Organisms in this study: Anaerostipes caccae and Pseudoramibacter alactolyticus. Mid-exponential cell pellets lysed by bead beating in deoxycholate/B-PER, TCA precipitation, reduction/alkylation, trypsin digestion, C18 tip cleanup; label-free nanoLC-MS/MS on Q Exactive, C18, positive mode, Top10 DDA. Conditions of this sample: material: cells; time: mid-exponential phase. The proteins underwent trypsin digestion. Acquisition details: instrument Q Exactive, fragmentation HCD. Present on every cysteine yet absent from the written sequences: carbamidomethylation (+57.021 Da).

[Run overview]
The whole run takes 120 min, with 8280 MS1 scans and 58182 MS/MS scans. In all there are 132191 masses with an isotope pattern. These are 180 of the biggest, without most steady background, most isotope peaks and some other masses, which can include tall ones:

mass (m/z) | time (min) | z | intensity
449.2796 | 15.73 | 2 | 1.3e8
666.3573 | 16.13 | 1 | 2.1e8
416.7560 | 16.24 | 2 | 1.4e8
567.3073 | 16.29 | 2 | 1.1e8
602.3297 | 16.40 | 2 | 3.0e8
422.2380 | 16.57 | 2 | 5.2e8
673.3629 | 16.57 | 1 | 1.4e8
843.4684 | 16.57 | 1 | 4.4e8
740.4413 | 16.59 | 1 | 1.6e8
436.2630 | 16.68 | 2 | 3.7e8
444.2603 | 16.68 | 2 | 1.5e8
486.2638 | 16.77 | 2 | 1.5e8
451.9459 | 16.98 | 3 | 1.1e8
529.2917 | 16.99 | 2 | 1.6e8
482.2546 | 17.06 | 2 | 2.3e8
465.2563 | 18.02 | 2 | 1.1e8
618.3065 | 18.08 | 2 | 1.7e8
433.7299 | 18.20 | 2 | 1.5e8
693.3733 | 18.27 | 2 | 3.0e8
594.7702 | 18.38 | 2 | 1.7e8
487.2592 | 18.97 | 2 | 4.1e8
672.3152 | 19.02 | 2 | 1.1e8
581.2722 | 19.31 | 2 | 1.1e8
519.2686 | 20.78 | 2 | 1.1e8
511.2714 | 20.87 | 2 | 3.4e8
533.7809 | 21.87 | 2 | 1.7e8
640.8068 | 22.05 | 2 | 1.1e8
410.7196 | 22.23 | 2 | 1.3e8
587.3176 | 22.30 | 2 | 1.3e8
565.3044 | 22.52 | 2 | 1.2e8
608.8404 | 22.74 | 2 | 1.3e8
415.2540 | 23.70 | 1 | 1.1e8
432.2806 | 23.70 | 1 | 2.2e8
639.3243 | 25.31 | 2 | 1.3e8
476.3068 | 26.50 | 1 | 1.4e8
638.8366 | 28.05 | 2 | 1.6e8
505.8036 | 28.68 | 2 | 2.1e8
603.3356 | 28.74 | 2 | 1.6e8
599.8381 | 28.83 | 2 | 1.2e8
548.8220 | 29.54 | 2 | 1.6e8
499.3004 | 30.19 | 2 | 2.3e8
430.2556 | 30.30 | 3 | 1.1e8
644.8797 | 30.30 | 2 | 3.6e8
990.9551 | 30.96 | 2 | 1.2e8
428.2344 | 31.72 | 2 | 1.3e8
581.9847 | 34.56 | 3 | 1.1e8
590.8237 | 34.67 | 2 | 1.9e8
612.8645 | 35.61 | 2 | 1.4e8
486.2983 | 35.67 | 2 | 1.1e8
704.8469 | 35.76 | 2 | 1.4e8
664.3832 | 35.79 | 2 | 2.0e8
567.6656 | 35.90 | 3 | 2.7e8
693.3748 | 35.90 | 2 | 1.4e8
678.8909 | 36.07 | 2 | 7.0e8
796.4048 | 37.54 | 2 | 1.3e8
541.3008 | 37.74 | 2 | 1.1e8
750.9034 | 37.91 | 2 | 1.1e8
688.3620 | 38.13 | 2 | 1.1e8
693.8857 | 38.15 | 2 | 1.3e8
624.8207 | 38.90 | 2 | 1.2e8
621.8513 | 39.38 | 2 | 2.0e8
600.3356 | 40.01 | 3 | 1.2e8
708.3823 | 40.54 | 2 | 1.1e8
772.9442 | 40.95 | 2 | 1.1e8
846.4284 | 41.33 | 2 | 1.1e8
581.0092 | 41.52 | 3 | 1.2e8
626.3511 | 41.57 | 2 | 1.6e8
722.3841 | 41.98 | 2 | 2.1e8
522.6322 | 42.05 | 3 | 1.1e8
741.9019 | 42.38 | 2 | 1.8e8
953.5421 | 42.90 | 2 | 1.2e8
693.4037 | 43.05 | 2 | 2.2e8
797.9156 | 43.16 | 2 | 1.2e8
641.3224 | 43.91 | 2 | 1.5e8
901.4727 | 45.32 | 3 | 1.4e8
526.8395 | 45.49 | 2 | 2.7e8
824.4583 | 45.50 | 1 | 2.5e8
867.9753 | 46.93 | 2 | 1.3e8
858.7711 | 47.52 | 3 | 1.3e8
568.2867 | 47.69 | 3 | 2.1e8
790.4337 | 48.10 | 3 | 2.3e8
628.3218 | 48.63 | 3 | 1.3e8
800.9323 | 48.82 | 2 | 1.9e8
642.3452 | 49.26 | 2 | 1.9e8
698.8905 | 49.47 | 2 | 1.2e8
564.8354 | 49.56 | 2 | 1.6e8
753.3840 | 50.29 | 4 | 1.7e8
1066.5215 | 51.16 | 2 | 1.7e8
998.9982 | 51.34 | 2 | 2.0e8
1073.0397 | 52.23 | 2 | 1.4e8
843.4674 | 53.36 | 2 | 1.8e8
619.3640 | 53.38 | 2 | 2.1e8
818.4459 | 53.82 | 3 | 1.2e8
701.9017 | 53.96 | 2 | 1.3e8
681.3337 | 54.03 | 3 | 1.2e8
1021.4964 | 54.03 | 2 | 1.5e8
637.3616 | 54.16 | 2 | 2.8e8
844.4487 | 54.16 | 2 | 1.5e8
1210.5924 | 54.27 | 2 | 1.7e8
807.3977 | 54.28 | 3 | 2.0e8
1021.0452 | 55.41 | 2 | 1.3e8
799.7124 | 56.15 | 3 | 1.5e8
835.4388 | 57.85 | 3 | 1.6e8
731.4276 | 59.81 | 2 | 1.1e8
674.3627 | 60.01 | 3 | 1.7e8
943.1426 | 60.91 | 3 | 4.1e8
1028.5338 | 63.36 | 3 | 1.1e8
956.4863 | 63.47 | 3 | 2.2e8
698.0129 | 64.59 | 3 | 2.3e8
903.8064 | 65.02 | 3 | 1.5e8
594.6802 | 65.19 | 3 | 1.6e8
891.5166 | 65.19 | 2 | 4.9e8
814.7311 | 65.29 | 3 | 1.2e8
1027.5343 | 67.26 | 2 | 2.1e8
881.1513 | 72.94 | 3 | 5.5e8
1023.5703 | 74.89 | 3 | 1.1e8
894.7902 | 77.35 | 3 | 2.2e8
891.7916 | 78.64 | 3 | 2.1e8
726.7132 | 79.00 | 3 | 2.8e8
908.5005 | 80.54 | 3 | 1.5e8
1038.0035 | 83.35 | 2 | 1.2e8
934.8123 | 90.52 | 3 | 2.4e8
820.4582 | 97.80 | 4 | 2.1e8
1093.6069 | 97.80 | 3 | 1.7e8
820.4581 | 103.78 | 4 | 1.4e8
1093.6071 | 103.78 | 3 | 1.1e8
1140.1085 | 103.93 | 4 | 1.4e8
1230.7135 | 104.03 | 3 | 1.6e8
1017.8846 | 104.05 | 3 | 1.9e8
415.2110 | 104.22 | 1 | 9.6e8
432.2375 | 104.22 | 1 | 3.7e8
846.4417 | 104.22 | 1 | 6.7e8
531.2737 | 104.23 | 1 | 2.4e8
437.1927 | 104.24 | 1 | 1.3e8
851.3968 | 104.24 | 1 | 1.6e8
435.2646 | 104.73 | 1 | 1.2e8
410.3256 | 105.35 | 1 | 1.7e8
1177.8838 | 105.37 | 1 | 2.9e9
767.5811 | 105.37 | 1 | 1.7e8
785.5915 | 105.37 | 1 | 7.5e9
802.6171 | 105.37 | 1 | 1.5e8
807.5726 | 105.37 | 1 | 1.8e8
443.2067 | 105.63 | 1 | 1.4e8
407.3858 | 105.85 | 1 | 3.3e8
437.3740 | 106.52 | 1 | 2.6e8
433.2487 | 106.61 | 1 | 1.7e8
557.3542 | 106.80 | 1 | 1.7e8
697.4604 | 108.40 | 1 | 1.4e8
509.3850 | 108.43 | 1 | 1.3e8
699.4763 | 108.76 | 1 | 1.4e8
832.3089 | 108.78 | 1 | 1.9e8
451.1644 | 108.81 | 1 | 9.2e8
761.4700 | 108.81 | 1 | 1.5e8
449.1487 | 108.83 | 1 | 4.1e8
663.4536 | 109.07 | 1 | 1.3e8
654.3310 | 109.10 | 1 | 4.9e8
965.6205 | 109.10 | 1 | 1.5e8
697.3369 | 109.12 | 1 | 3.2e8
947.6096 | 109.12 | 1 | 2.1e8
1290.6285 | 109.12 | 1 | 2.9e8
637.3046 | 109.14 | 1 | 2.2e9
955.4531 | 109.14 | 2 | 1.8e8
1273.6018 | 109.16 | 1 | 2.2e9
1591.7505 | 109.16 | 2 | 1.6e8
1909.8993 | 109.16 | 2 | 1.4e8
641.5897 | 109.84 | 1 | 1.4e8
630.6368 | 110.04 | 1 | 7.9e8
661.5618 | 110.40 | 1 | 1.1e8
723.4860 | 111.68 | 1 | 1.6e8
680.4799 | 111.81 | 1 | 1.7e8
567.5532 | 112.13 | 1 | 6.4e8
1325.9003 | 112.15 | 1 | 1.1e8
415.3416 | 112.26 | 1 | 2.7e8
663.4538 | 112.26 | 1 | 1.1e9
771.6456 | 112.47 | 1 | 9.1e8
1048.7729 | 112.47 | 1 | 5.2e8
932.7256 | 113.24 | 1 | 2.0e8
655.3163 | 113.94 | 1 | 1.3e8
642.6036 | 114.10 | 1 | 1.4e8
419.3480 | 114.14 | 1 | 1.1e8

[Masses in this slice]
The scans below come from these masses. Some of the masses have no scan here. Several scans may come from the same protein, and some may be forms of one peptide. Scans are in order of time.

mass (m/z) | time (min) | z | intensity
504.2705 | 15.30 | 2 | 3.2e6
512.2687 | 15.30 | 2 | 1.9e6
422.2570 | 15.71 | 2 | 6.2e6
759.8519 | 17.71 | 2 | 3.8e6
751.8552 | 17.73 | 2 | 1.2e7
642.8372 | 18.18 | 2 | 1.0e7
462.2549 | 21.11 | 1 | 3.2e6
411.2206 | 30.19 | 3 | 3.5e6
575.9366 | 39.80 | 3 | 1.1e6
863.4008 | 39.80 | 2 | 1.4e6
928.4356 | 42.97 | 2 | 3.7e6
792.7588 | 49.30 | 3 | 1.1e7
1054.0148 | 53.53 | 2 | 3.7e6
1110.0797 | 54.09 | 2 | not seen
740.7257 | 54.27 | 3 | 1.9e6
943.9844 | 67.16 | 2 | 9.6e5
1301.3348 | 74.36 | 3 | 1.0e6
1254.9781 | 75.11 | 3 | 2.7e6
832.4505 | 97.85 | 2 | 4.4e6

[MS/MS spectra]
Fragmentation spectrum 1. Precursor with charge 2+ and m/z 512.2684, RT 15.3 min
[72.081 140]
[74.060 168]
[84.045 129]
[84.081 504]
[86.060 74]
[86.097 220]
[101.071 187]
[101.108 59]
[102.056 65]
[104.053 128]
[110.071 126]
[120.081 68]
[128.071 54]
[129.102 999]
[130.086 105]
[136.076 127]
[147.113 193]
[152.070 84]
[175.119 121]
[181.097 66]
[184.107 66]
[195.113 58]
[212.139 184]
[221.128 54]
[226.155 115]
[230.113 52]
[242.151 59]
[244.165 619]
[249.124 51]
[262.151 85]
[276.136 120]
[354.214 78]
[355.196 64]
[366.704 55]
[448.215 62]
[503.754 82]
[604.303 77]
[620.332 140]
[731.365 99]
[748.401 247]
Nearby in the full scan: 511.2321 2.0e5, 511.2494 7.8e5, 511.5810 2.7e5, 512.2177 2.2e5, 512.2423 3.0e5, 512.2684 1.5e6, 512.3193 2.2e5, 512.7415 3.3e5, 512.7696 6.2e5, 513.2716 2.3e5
Peak annotations: 147.113 = y1; 244.165 = y2; 620.332 = y5; 748.401 = y6; 276.136 = b2; 129.102 = y1-H2O; 130.086 = y1-NH3; 226.155 = y2-H2O; 354.214 = y3-H2O; 355.196 = y3-NH3; 731.365 = y6-NH3; 212.139 = b2-CH4SO; 503.754 = parent-NH3++; 74.060 = T immonium; 84.045 = Q-NH3 immonium; 84.081 = K-NH3 immonium; 101.071 = Q immonium; 101.108 = K immonium; 104.053 = M immonium; 120.081 = F immonium
Proposed peptide: M[+15.9949]KQTFQPK [good]

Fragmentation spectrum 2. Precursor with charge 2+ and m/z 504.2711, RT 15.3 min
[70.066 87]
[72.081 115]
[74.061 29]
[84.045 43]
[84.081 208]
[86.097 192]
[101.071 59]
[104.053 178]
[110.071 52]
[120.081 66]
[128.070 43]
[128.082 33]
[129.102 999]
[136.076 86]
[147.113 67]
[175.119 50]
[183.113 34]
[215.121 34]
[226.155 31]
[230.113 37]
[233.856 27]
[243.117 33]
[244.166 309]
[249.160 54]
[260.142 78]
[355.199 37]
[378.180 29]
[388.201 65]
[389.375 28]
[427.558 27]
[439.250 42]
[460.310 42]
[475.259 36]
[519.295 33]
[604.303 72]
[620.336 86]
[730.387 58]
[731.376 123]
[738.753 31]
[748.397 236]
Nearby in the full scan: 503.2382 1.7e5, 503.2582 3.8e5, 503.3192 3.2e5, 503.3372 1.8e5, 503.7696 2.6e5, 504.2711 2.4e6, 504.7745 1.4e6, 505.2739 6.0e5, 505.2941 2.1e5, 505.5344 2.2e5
Against scan 1, this peptide measures about 15.99 Da lighter. Recurring here: that scan's y1, y2, y5 and y6. Moved by the same mass: scan 1's b2 to 260.142.
Peak annotations: 147.113 = y1; 244.166 = y2; 519.295 = y4; 620.336 = y5; 748.397 = y6; 260.142 = b2; 388.201 = b3; 129.102 = y1-H2O; 226.155 = y2-H2O; 355.199 = y3-NH3; 730.387 = y6-H2O; 731.376 = y6-NH3; 243.117 = b2-NH3; 70.066 = P immonium; 74.061 = T immonium; 84.045 = Q-NH3 immonium; 84.081 = K-NH3 immonium; 101.071 = Q immonium; 104.053 = M immonium; 120.081 = F immonium
Proposed peptide: MKQTFQPK [good]

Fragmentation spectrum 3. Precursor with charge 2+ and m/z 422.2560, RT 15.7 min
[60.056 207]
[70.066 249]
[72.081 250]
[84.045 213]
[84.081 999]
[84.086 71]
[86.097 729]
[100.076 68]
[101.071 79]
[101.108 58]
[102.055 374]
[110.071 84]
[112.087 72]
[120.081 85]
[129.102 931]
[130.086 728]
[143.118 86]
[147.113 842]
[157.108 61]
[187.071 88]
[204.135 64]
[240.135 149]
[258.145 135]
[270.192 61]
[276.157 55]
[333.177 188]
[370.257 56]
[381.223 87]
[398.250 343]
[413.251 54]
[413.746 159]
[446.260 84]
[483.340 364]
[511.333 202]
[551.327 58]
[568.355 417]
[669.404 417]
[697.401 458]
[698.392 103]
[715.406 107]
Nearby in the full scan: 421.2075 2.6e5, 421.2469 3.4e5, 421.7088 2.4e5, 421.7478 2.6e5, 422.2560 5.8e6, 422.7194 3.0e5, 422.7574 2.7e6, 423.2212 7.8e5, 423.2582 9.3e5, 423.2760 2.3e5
Peak annotations: 147.113 = y1; 276.157 = y2; 333.177 = y3; 446.260 = y4; 270.192 = b2; 398.250 = b3; 511.333 = b4; 568.355 = b5; 697.401 = b6; 129.102 = y1-H2O; 130.086 = y1-NH3; 258.145 = y2-H2O; 381.223 = b3-NH3; 551.327 = b5-NH3; 370.257 = a3; 483.340 = a4; 669.404 = a6; 413.251 = parent-H2O++; 413.746 = parent-NH3++; 187.071 = int. GE; 84.045 = E-H2O immonium; 84.081 = K-NH3 immonium; 86.097 = L/I immonium; 101.071 = Q immonium; 101.108 = K immonium; 102.055 = E immonium; 112.087 = R-NH3 immonium
Proposed peptide: RLQIGEK [good]

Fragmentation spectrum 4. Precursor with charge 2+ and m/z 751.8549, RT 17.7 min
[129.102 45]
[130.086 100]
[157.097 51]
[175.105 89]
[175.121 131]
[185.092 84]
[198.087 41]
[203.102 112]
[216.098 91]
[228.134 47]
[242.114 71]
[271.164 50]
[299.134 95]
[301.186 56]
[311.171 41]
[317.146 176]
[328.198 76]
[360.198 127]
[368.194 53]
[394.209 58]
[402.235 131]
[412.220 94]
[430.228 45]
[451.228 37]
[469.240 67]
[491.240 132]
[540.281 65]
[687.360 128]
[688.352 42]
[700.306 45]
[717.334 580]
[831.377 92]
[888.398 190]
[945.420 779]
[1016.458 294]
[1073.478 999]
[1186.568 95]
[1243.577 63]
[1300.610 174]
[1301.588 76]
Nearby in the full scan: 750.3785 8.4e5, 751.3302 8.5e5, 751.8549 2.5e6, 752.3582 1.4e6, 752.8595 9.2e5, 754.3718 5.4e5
Peak annotations: 175.121 = y1; 360.198 = y3; 491.240 = y4; 717.334 = y6; 831.377 = y7; 888.398 = y8; 945.420 = y9; 1016.458 = y10; 1073.478 = y11; 1186.568 = y12; 1243.577 = y13; 1300.610 = y14; 203.102 = b2; 317.146 = b4; 430.228 = b5; 700.306 = y6-NH3; 185.092 = b2-H2O; 242.114 = b3-H2O; 299.134 = b4-H2O; 412.220 = b5-H2O; 469.240 = b6-H2O; 540.281 = b7-H2O; 175.105 = a2; 402.235 = a5; 198.087 = int. TGG-H2O; 216.098 = int. TGG; 228.134 = int. GGL
Proposed peptide: TTGGLGAGGNPEMGQR [firm]

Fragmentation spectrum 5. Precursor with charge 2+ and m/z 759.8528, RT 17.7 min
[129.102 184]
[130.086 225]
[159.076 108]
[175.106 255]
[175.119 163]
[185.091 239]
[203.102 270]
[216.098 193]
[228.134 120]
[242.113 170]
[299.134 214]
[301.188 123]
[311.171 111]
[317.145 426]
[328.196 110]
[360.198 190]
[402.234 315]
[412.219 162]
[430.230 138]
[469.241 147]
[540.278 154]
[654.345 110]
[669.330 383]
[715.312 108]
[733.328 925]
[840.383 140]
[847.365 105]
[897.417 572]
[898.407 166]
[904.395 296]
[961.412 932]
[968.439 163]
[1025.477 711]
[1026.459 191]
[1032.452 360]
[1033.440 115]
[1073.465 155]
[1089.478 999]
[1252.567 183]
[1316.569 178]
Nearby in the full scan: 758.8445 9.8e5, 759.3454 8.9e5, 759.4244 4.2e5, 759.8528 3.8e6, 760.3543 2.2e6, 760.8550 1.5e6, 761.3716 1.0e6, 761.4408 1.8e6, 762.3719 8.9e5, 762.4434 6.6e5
Relative to scan 4, this peptide measures about 16.00 Da heavier. Recurring here: that scan's b2, b4, b5, y1 and y3. Moved by the same mass: that scan's y6 to 733.328, y7 to 847.365, y8 to 904.395, y9 to 961.412, y10 to 1032.452.
Peak annotations: 175.119 = y1; 360.198 = y3; 733.328 = y6; 847.365 = y7; 904.395 = y8; 961.412 = y9; 1032.452 = y10; 1089.478 = y11; 203.102 = b2; 317.145 = b4; 430.230 = b5; 669.330 = y6-CH4SO; 715.312 = y6-H2O; 897.417 = y9-CH4SO; 1025.477 = y11-CH4SO; 185.091 = b2-H2O; 242.113 = b3-H2O; 299.134 = b4-H2O; 412.219 = b5-H2O; 469.241 = b6-H2O; 540.278 = b7-H2O; 175.106 = a2; 402.234 = a5; 159.076 = int. TG; 216.098 = int. TGG; 228.134 = int. GGL
Proposed peptide: TTGGLGAGGNPEM[+15.9949]GQR [firm]

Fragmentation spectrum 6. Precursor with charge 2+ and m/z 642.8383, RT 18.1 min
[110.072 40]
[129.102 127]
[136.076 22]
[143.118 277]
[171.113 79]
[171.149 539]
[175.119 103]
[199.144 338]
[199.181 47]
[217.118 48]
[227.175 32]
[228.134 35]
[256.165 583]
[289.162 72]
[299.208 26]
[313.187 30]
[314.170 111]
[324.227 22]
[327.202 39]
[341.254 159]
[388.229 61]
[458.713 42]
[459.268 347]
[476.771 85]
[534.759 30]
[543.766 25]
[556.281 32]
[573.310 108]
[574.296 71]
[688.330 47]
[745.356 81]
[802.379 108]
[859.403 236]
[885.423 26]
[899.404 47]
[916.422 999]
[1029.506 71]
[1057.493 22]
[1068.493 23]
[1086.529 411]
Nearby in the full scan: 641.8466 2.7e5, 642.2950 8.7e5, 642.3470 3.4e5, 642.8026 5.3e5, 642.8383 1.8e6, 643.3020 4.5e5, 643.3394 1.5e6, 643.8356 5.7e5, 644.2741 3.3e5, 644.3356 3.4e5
Peak annotations: 175.119 = y1; 289.162 = y2; 388.229 = y3; 459.268 = y4; 573.310 = y5; 688.330 = y6; 745.356 = y7; 802.379 = y8; 859.403 = y9; 916.422 = y10; 458.713 = y10++; 1029.506 = y11; 1086.529 = y12; 543.766 = y12++; 199.144 = b2; 256.165 = b3; 556.281 = y5-NH3; 171.149 = a2; 143.118 = int. GI-CO; 171.113 = int. GI; 228.134 = int. GIG; 327.202 = int. VGIG
Proposed peptide: VVGIGGGGN[+0.9840]NAVNR [fair] or VVGIGGGGNN[+0.9840]AVNR [speculative]

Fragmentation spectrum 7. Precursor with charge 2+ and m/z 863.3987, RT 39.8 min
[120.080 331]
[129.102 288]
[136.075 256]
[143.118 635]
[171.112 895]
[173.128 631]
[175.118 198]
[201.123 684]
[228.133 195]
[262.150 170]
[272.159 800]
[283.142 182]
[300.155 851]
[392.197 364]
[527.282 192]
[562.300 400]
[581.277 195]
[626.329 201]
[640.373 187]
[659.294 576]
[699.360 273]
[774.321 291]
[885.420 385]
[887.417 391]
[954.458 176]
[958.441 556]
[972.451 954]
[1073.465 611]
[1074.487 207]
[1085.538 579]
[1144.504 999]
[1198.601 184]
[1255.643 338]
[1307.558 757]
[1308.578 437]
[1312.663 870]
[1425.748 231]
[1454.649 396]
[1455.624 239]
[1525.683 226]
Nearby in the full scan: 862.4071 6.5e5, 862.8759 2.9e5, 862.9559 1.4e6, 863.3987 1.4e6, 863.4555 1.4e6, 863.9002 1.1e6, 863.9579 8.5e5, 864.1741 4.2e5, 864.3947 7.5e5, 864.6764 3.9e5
Peak annotations: 175.118 = y1; 262.150 = y2; 659.294 = y5; 774.321 = y6; 887.417 = y7; 958.441 = y8; 1073.465 = y9; 1144.504 = y10; 1307.558 = y11; 1454.649 = y12; 1525.683 = y13; 201.123 = b2; 272.159 = b3; 173.128 = a2; 120.080 = F immonium; 136.075 = Y immonium
Proposed peptide: SIAFYADALDMHESR [firm]
Probable co-eluting peptide: AVELGGLISGEHGIGMGK [z=2] - 171.112 = b2; 300.155 = b3; 392.197 = y4; 527.282 = b6; 562.300 = y6; 699.360 = y7; 885.420 = y9; 972.451 = y10; 1085.538 = y11; 1255.643 = y13; 1312.663 = y14; 1425.748 = y15

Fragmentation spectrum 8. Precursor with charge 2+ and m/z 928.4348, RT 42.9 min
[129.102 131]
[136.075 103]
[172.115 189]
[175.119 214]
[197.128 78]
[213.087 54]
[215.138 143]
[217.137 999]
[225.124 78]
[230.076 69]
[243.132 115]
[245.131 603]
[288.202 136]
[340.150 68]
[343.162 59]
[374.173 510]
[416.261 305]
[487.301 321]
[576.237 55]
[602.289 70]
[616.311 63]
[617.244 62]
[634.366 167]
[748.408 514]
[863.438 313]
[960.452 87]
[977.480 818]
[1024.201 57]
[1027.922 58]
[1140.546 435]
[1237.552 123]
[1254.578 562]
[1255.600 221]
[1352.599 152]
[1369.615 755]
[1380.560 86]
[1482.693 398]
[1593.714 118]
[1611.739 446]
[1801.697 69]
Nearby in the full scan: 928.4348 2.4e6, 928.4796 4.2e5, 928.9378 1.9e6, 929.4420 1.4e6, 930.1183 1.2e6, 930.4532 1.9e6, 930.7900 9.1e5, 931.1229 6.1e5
Peak annotations: 175.119 = y1; 288.202 = y2; 416.261 = y3; 487.301 = y4; 634.366 = y5; 748.408 = y6; 863.438 = y7; 977.480 = y8; 1140.546 = y9; 1254.578 = y10; 1369.615 = y11; 1482.693 = y12; 1611.739 = y13; 245.131 = b2; 374.173 = b3; 602.289 = b5; 960.452 = y8-NH3; 1237.552 = y10-NH3; 1593.714 = y13-H2O; 217.137 = a2; 215.138 = int. IE-CO; 225.124 = int. IE-H2O; 230.076 = int. DN; 243.132 = int. IE; 343.162 = int. LDN; 136.075 = Y immonium
Proposed peptide: MIELDNYNDNFAQIR [firm]

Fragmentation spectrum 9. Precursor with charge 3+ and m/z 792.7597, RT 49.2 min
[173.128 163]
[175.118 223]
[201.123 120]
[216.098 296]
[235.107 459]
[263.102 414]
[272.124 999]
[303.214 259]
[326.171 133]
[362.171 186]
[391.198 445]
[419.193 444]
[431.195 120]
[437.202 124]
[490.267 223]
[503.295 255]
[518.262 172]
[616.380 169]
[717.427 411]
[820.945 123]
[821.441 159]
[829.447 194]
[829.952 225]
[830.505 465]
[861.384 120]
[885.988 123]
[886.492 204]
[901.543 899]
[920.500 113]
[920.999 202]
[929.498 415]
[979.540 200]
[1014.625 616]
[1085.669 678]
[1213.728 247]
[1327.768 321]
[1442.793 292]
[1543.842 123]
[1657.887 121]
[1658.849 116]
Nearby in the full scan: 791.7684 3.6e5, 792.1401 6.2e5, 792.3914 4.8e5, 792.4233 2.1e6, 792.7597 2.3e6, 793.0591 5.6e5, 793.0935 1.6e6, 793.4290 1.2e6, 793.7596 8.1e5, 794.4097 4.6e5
Peak annotations: 175.118 = y1; 303.214 = y2; 503.295 = y4; 616.380 = y5; 717.427 = y6; 830.505 = y7; 901.543 = y8; 1014.625 = y9; 1085.669 = y10; 1213.728 = y11; 1327.768 = y12; 1442.793 = y13; 1543.842 = y14; 1657.887 = y15; 829.447 = y15++; 885.988 = y16++; 929.498 = y17++; 272.124 = b3; 419.193 = b4; 518.262 = b5; 1658.849 = b16; 920.500 = y17-H2O++; 920.999 = y17-NH3++; 391.198 = a4; 490.267 = a5; 173.128 = int. SI-CO; 201.123 = int. SI; 216.098 = int. NT; 235.107 = int. DF-CO; 263.102 = int. DF; 362.171 = int. VDF; 829.952 = y15++ isotope; 886.492 = y16++ isotope
Proposed peptide: GVDFVSINTDNQALALTLAEKR isolated at M+1 [firm]

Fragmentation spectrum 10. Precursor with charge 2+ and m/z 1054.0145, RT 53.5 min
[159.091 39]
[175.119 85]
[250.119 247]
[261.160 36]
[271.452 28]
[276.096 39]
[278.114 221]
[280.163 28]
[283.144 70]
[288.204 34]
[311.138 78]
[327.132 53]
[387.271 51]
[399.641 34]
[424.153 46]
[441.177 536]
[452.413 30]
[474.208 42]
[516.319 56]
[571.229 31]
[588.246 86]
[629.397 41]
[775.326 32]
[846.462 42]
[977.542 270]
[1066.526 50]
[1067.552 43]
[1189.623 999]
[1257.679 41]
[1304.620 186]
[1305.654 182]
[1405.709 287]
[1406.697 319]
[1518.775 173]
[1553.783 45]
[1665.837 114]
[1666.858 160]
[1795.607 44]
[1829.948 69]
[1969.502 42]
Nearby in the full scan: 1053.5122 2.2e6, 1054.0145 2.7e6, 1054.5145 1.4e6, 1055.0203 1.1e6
Peak annotations: 175.119 = y1; 288.204 = y2; 387.271 = y3; 516.319 = y4; 629.397 = y5; 977.542 = y8; 1189.623 = y10; 1405.709 = y12; 1518.775 = y13; 1665.837 = y14; 278.114 = b2; 441.177 = b3; 588.246 = b4; 424.153 = b3-NH3; 250.119 = a2; 261.160 = int. FL; 283.144 = int. YF-CO; 311.138 = int. YF; 327.132 = int. YY
Proposed peptide: NYYFLTDPDGYQIEVIR isolated at M+1 [firm]

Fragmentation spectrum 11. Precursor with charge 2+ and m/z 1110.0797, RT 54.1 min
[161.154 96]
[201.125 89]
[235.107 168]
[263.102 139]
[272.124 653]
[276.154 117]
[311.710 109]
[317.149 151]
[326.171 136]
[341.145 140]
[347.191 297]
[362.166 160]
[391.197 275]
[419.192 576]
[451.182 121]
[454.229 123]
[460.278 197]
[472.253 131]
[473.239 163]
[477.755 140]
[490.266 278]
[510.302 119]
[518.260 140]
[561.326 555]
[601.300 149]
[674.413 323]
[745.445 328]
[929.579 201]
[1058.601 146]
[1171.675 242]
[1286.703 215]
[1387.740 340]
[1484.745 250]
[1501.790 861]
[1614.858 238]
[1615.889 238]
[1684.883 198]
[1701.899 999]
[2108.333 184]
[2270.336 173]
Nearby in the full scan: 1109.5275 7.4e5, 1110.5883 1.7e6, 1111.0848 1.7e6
Peak annotations: 276.154 = y2; 347.191 = y3; 460.278 = y4; 561.326 = y5; 674.413 = y6; 745.445 = y7; 929.579 = y9; 1171.675 = y11; 1286.703 = y12; 1387.740 = y13; 1501.790 = y14; 1614.858 = y15; 1701.899 = y16; 272.124 = b3; 419.192 = b4; 518.260 = b5; 1484.745 = y14-NH3; 1684.883 = y16-NH3; 391.197 = a4; 490.266 = a5; 201.125 = int. SI; 235.107 = int. DF-CO; 263.102 = int. DF
Proposed peptide: GVDFVSINTDNQALALTLAEK [firm]

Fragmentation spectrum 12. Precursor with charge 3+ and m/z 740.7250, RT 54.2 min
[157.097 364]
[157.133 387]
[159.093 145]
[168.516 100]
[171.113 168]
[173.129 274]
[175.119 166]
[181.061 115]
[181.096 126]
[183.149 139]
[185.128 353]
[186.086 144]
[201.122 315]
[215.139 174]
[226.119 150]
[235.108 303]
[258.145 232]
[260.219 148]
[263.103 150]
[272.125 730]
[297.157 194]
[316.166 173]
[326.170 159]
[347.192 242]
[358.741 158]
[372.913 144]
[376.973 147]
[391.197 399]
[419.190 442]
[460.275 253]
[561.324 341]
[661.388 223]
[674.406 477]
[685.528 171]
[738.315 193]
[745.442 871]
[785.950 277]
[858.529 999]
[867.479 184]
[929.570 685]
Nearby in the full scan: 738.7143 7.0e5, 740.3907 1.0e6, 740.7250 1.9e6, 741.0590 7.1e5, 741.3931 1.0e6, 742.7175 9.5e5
Peak annotations: 347.192 = y3; 460.275 = y4; 561.324 = y5; 674.406 = y6; 745.442 = y7; 858.529 = y8; 929.570 = y9; 157.097 = b2; 272.125 = b3; 419.190 = b4; 258.145 = y2-H2O; 391.197 = a4; 157.133 = int. AL-CO; 173.129 = int. SI-CO; 185.128 = int. AL; 201.122 = int. SI; 215.139 = int. LT; 235.108 = int. DF-CO; 263.103 = int. DF
Proposed peptide: GVDFVSINTDNQALALTLAEK isolated at M+1 [good]

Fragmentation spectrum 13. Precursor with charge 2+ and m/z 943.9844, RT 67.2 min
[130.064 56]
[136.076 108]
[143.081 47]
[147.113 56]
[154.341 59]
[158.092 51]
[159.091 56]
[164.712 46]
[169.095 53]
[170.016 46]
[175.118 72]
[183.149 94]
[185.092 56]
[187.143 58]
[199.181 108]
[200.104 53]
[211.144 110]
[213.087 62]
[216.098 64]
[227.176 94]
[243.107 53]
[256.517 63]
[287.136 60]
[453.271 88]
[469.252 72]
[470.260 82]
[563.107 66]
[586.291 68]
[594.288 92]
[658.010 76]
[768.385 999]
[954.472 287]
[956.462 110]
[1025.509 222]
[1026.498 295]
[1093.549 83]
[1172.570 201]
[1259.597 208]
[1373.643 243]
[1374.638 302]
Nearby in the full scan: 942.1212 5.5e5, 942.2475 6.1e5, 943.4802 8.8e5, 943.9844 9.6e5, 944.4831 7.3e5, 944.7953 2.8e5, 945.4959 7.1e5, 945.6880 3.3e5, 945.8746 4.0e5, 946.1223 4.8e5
Peak annotations: 175.118 = y1; 469.252 = y3; 768.385 = y6; 954.472 = y7; 1025.509 = y8; 1172.570 = y9; 1259.597 = y10; 1373.643 = y11; 227.176 = b2; 158.092 = y1-NH3; 199.181 = a2; 169.095 = int. PA; 243.107 = int. QN; 287.136 = int. TGQ; 159.091 = W immonium; 1374.638 = y11 isotope
Proposed peptide: LLTGQNSFAWPAMFFR isolated at M+1 [good]

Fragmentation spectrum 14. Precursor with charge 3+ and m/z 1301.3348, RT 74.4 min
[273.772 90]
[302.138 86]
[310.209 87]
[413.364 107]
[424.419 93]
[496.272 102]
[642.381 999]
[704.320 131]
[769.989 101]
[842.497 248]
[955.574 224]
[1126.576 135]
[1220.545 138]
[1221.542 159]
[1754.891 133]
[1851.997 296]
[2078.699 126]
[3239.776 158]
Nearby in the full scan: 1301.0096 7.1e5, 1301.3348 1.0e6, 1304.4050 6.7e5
Peak annotations: 642.381 = b6; 842.497 = b8
Proposed peptide: KEVVSVSLDEEVVDPDDIEM[+15.9949]LEDLIVAATNEALRK isolated at M+2 [tentative] or KEVVSVSLDEEVVDP[+15.9949]DDIEMLEDLIVAATNEALRK isolated at M+2 [speculative]

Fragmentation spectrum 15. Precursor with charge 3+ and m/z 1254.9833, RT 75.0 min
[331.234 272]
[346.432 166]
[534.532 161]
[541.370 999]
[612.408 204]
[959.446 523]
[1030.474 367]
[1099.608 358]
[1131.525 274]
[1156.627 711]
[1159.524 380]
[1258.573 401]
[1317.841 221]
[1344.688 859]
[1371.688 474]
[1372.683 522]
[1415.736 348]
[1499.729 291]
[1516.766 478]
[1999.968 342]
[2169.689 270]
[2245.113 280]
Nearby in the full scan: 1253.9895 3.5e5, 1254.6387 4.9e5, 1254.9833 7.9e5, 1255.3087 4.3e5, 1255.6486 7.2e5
Peak annotations: 331.234 = y3; 541.370 = y5; 612.408 = y6; 1099.608 = y13; 1156.627 = y14; 1344.688 = y16; 1415.736 = y17; 1516.766 = y18; 959.446 = b9; 1030.474 = b10; 1159.524 = b11; 1258.573 = b12; 1371.688 = b13; 1499.729 = b14; 2245.113 = b21; 1131.525 = a11; 1372.683 = b13 isotope
Proposed peptide: SAEESRDAIAEVIQGTDLLFVTAGMGGGTGSGAAPIIAK isolated at M+2 [good]

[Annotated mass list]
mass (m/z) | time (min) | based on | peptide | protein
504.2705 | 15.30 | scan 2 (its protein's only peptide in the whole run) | MKQTFQPK | rpmH (rests on one peptide)
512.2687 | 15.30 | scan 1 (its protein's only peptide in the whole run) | M[+15.9949]KQTFQPK | rpmH (rests on one peptide)
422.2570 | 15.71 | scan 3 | RLQIGEK | ftsZ
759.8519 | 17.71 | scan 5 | TTGGLGAGGNPEM[+15.9949]GQR | ftsZ
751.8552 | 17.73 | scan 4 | TTGGLGAGGNPEMGQR | ftsZ
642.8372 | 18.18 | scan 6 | VVGIGGGGN[+0.9840]NAVNR (site uncertain) | ftsZ
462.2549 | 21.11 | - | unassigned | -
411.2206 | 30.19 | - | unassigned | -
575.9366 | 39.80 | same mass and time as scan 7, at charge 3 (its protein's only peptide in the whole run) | SIAFYADALDMHESR | Aldoketomutase (E6MF22) (rests on one peptide)
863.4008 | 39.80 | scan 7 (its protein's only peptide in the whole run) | SIAFYADALDMHESR | Aldoketomutase (E6MF22) (rests on one peptide)
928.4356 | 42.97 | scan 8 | MIELDNYNDNFAQIR | ftsZ
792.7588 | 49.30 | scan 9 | GVDFVSINTDNQALALTLAEKR isolated at M+1 | ftsZ
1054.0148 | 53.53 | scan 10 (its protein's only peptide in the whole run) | NYYFLTDPDGYQIEVIR isolated at M+1 | Aldoketomutase (E6MF22) (rests on one peptide)
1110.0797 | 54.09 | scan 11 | GVDFVSINTDNQALALTLAEK | ftsZ
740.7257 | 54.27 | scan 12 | GVDFVSINTDNQALALTLAEK isolated at M+1 | ftsZ
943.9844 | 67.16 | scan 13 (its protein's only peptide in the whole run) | LLTGQNSFAWPAMFFR isolated at M+1 | ErfK/YbiS/YcfS/YnhG (E6MK33) (rests on one peptide)
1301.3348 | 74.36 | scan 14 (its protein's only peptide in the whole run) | KEVVSVSLDEEVVDPDDIEM[+15.9949]LEDLIVAATNEALRK isolated at M+2 (uncertain) | Nucleoid-associated protein ANACAC_03073 (B0MHW1), if the peptide is right (rests on one peptide)
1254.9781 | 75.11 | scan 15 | SAEESRDAIAEVIQGTDLLFVTAGMGGGTGSGAAPIIAK isolated at M+2 | ftsZ
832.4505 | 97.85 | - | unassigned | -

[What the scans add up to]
- Scans 3, 4, 5, 6, 8, 9, 11, 12 and 15: 7 peptides of Cell division protein FtsZ (ftsZ, E6MGC4). These scans cover residues 1-29 and 37-119 of its 366 residues.
- Scans 7 and 10: 2 peptides of Aldoketomutase (HMP0721_0605, E6MF22). These scans cover residues 19-33 and 111-127 of its 130 residues.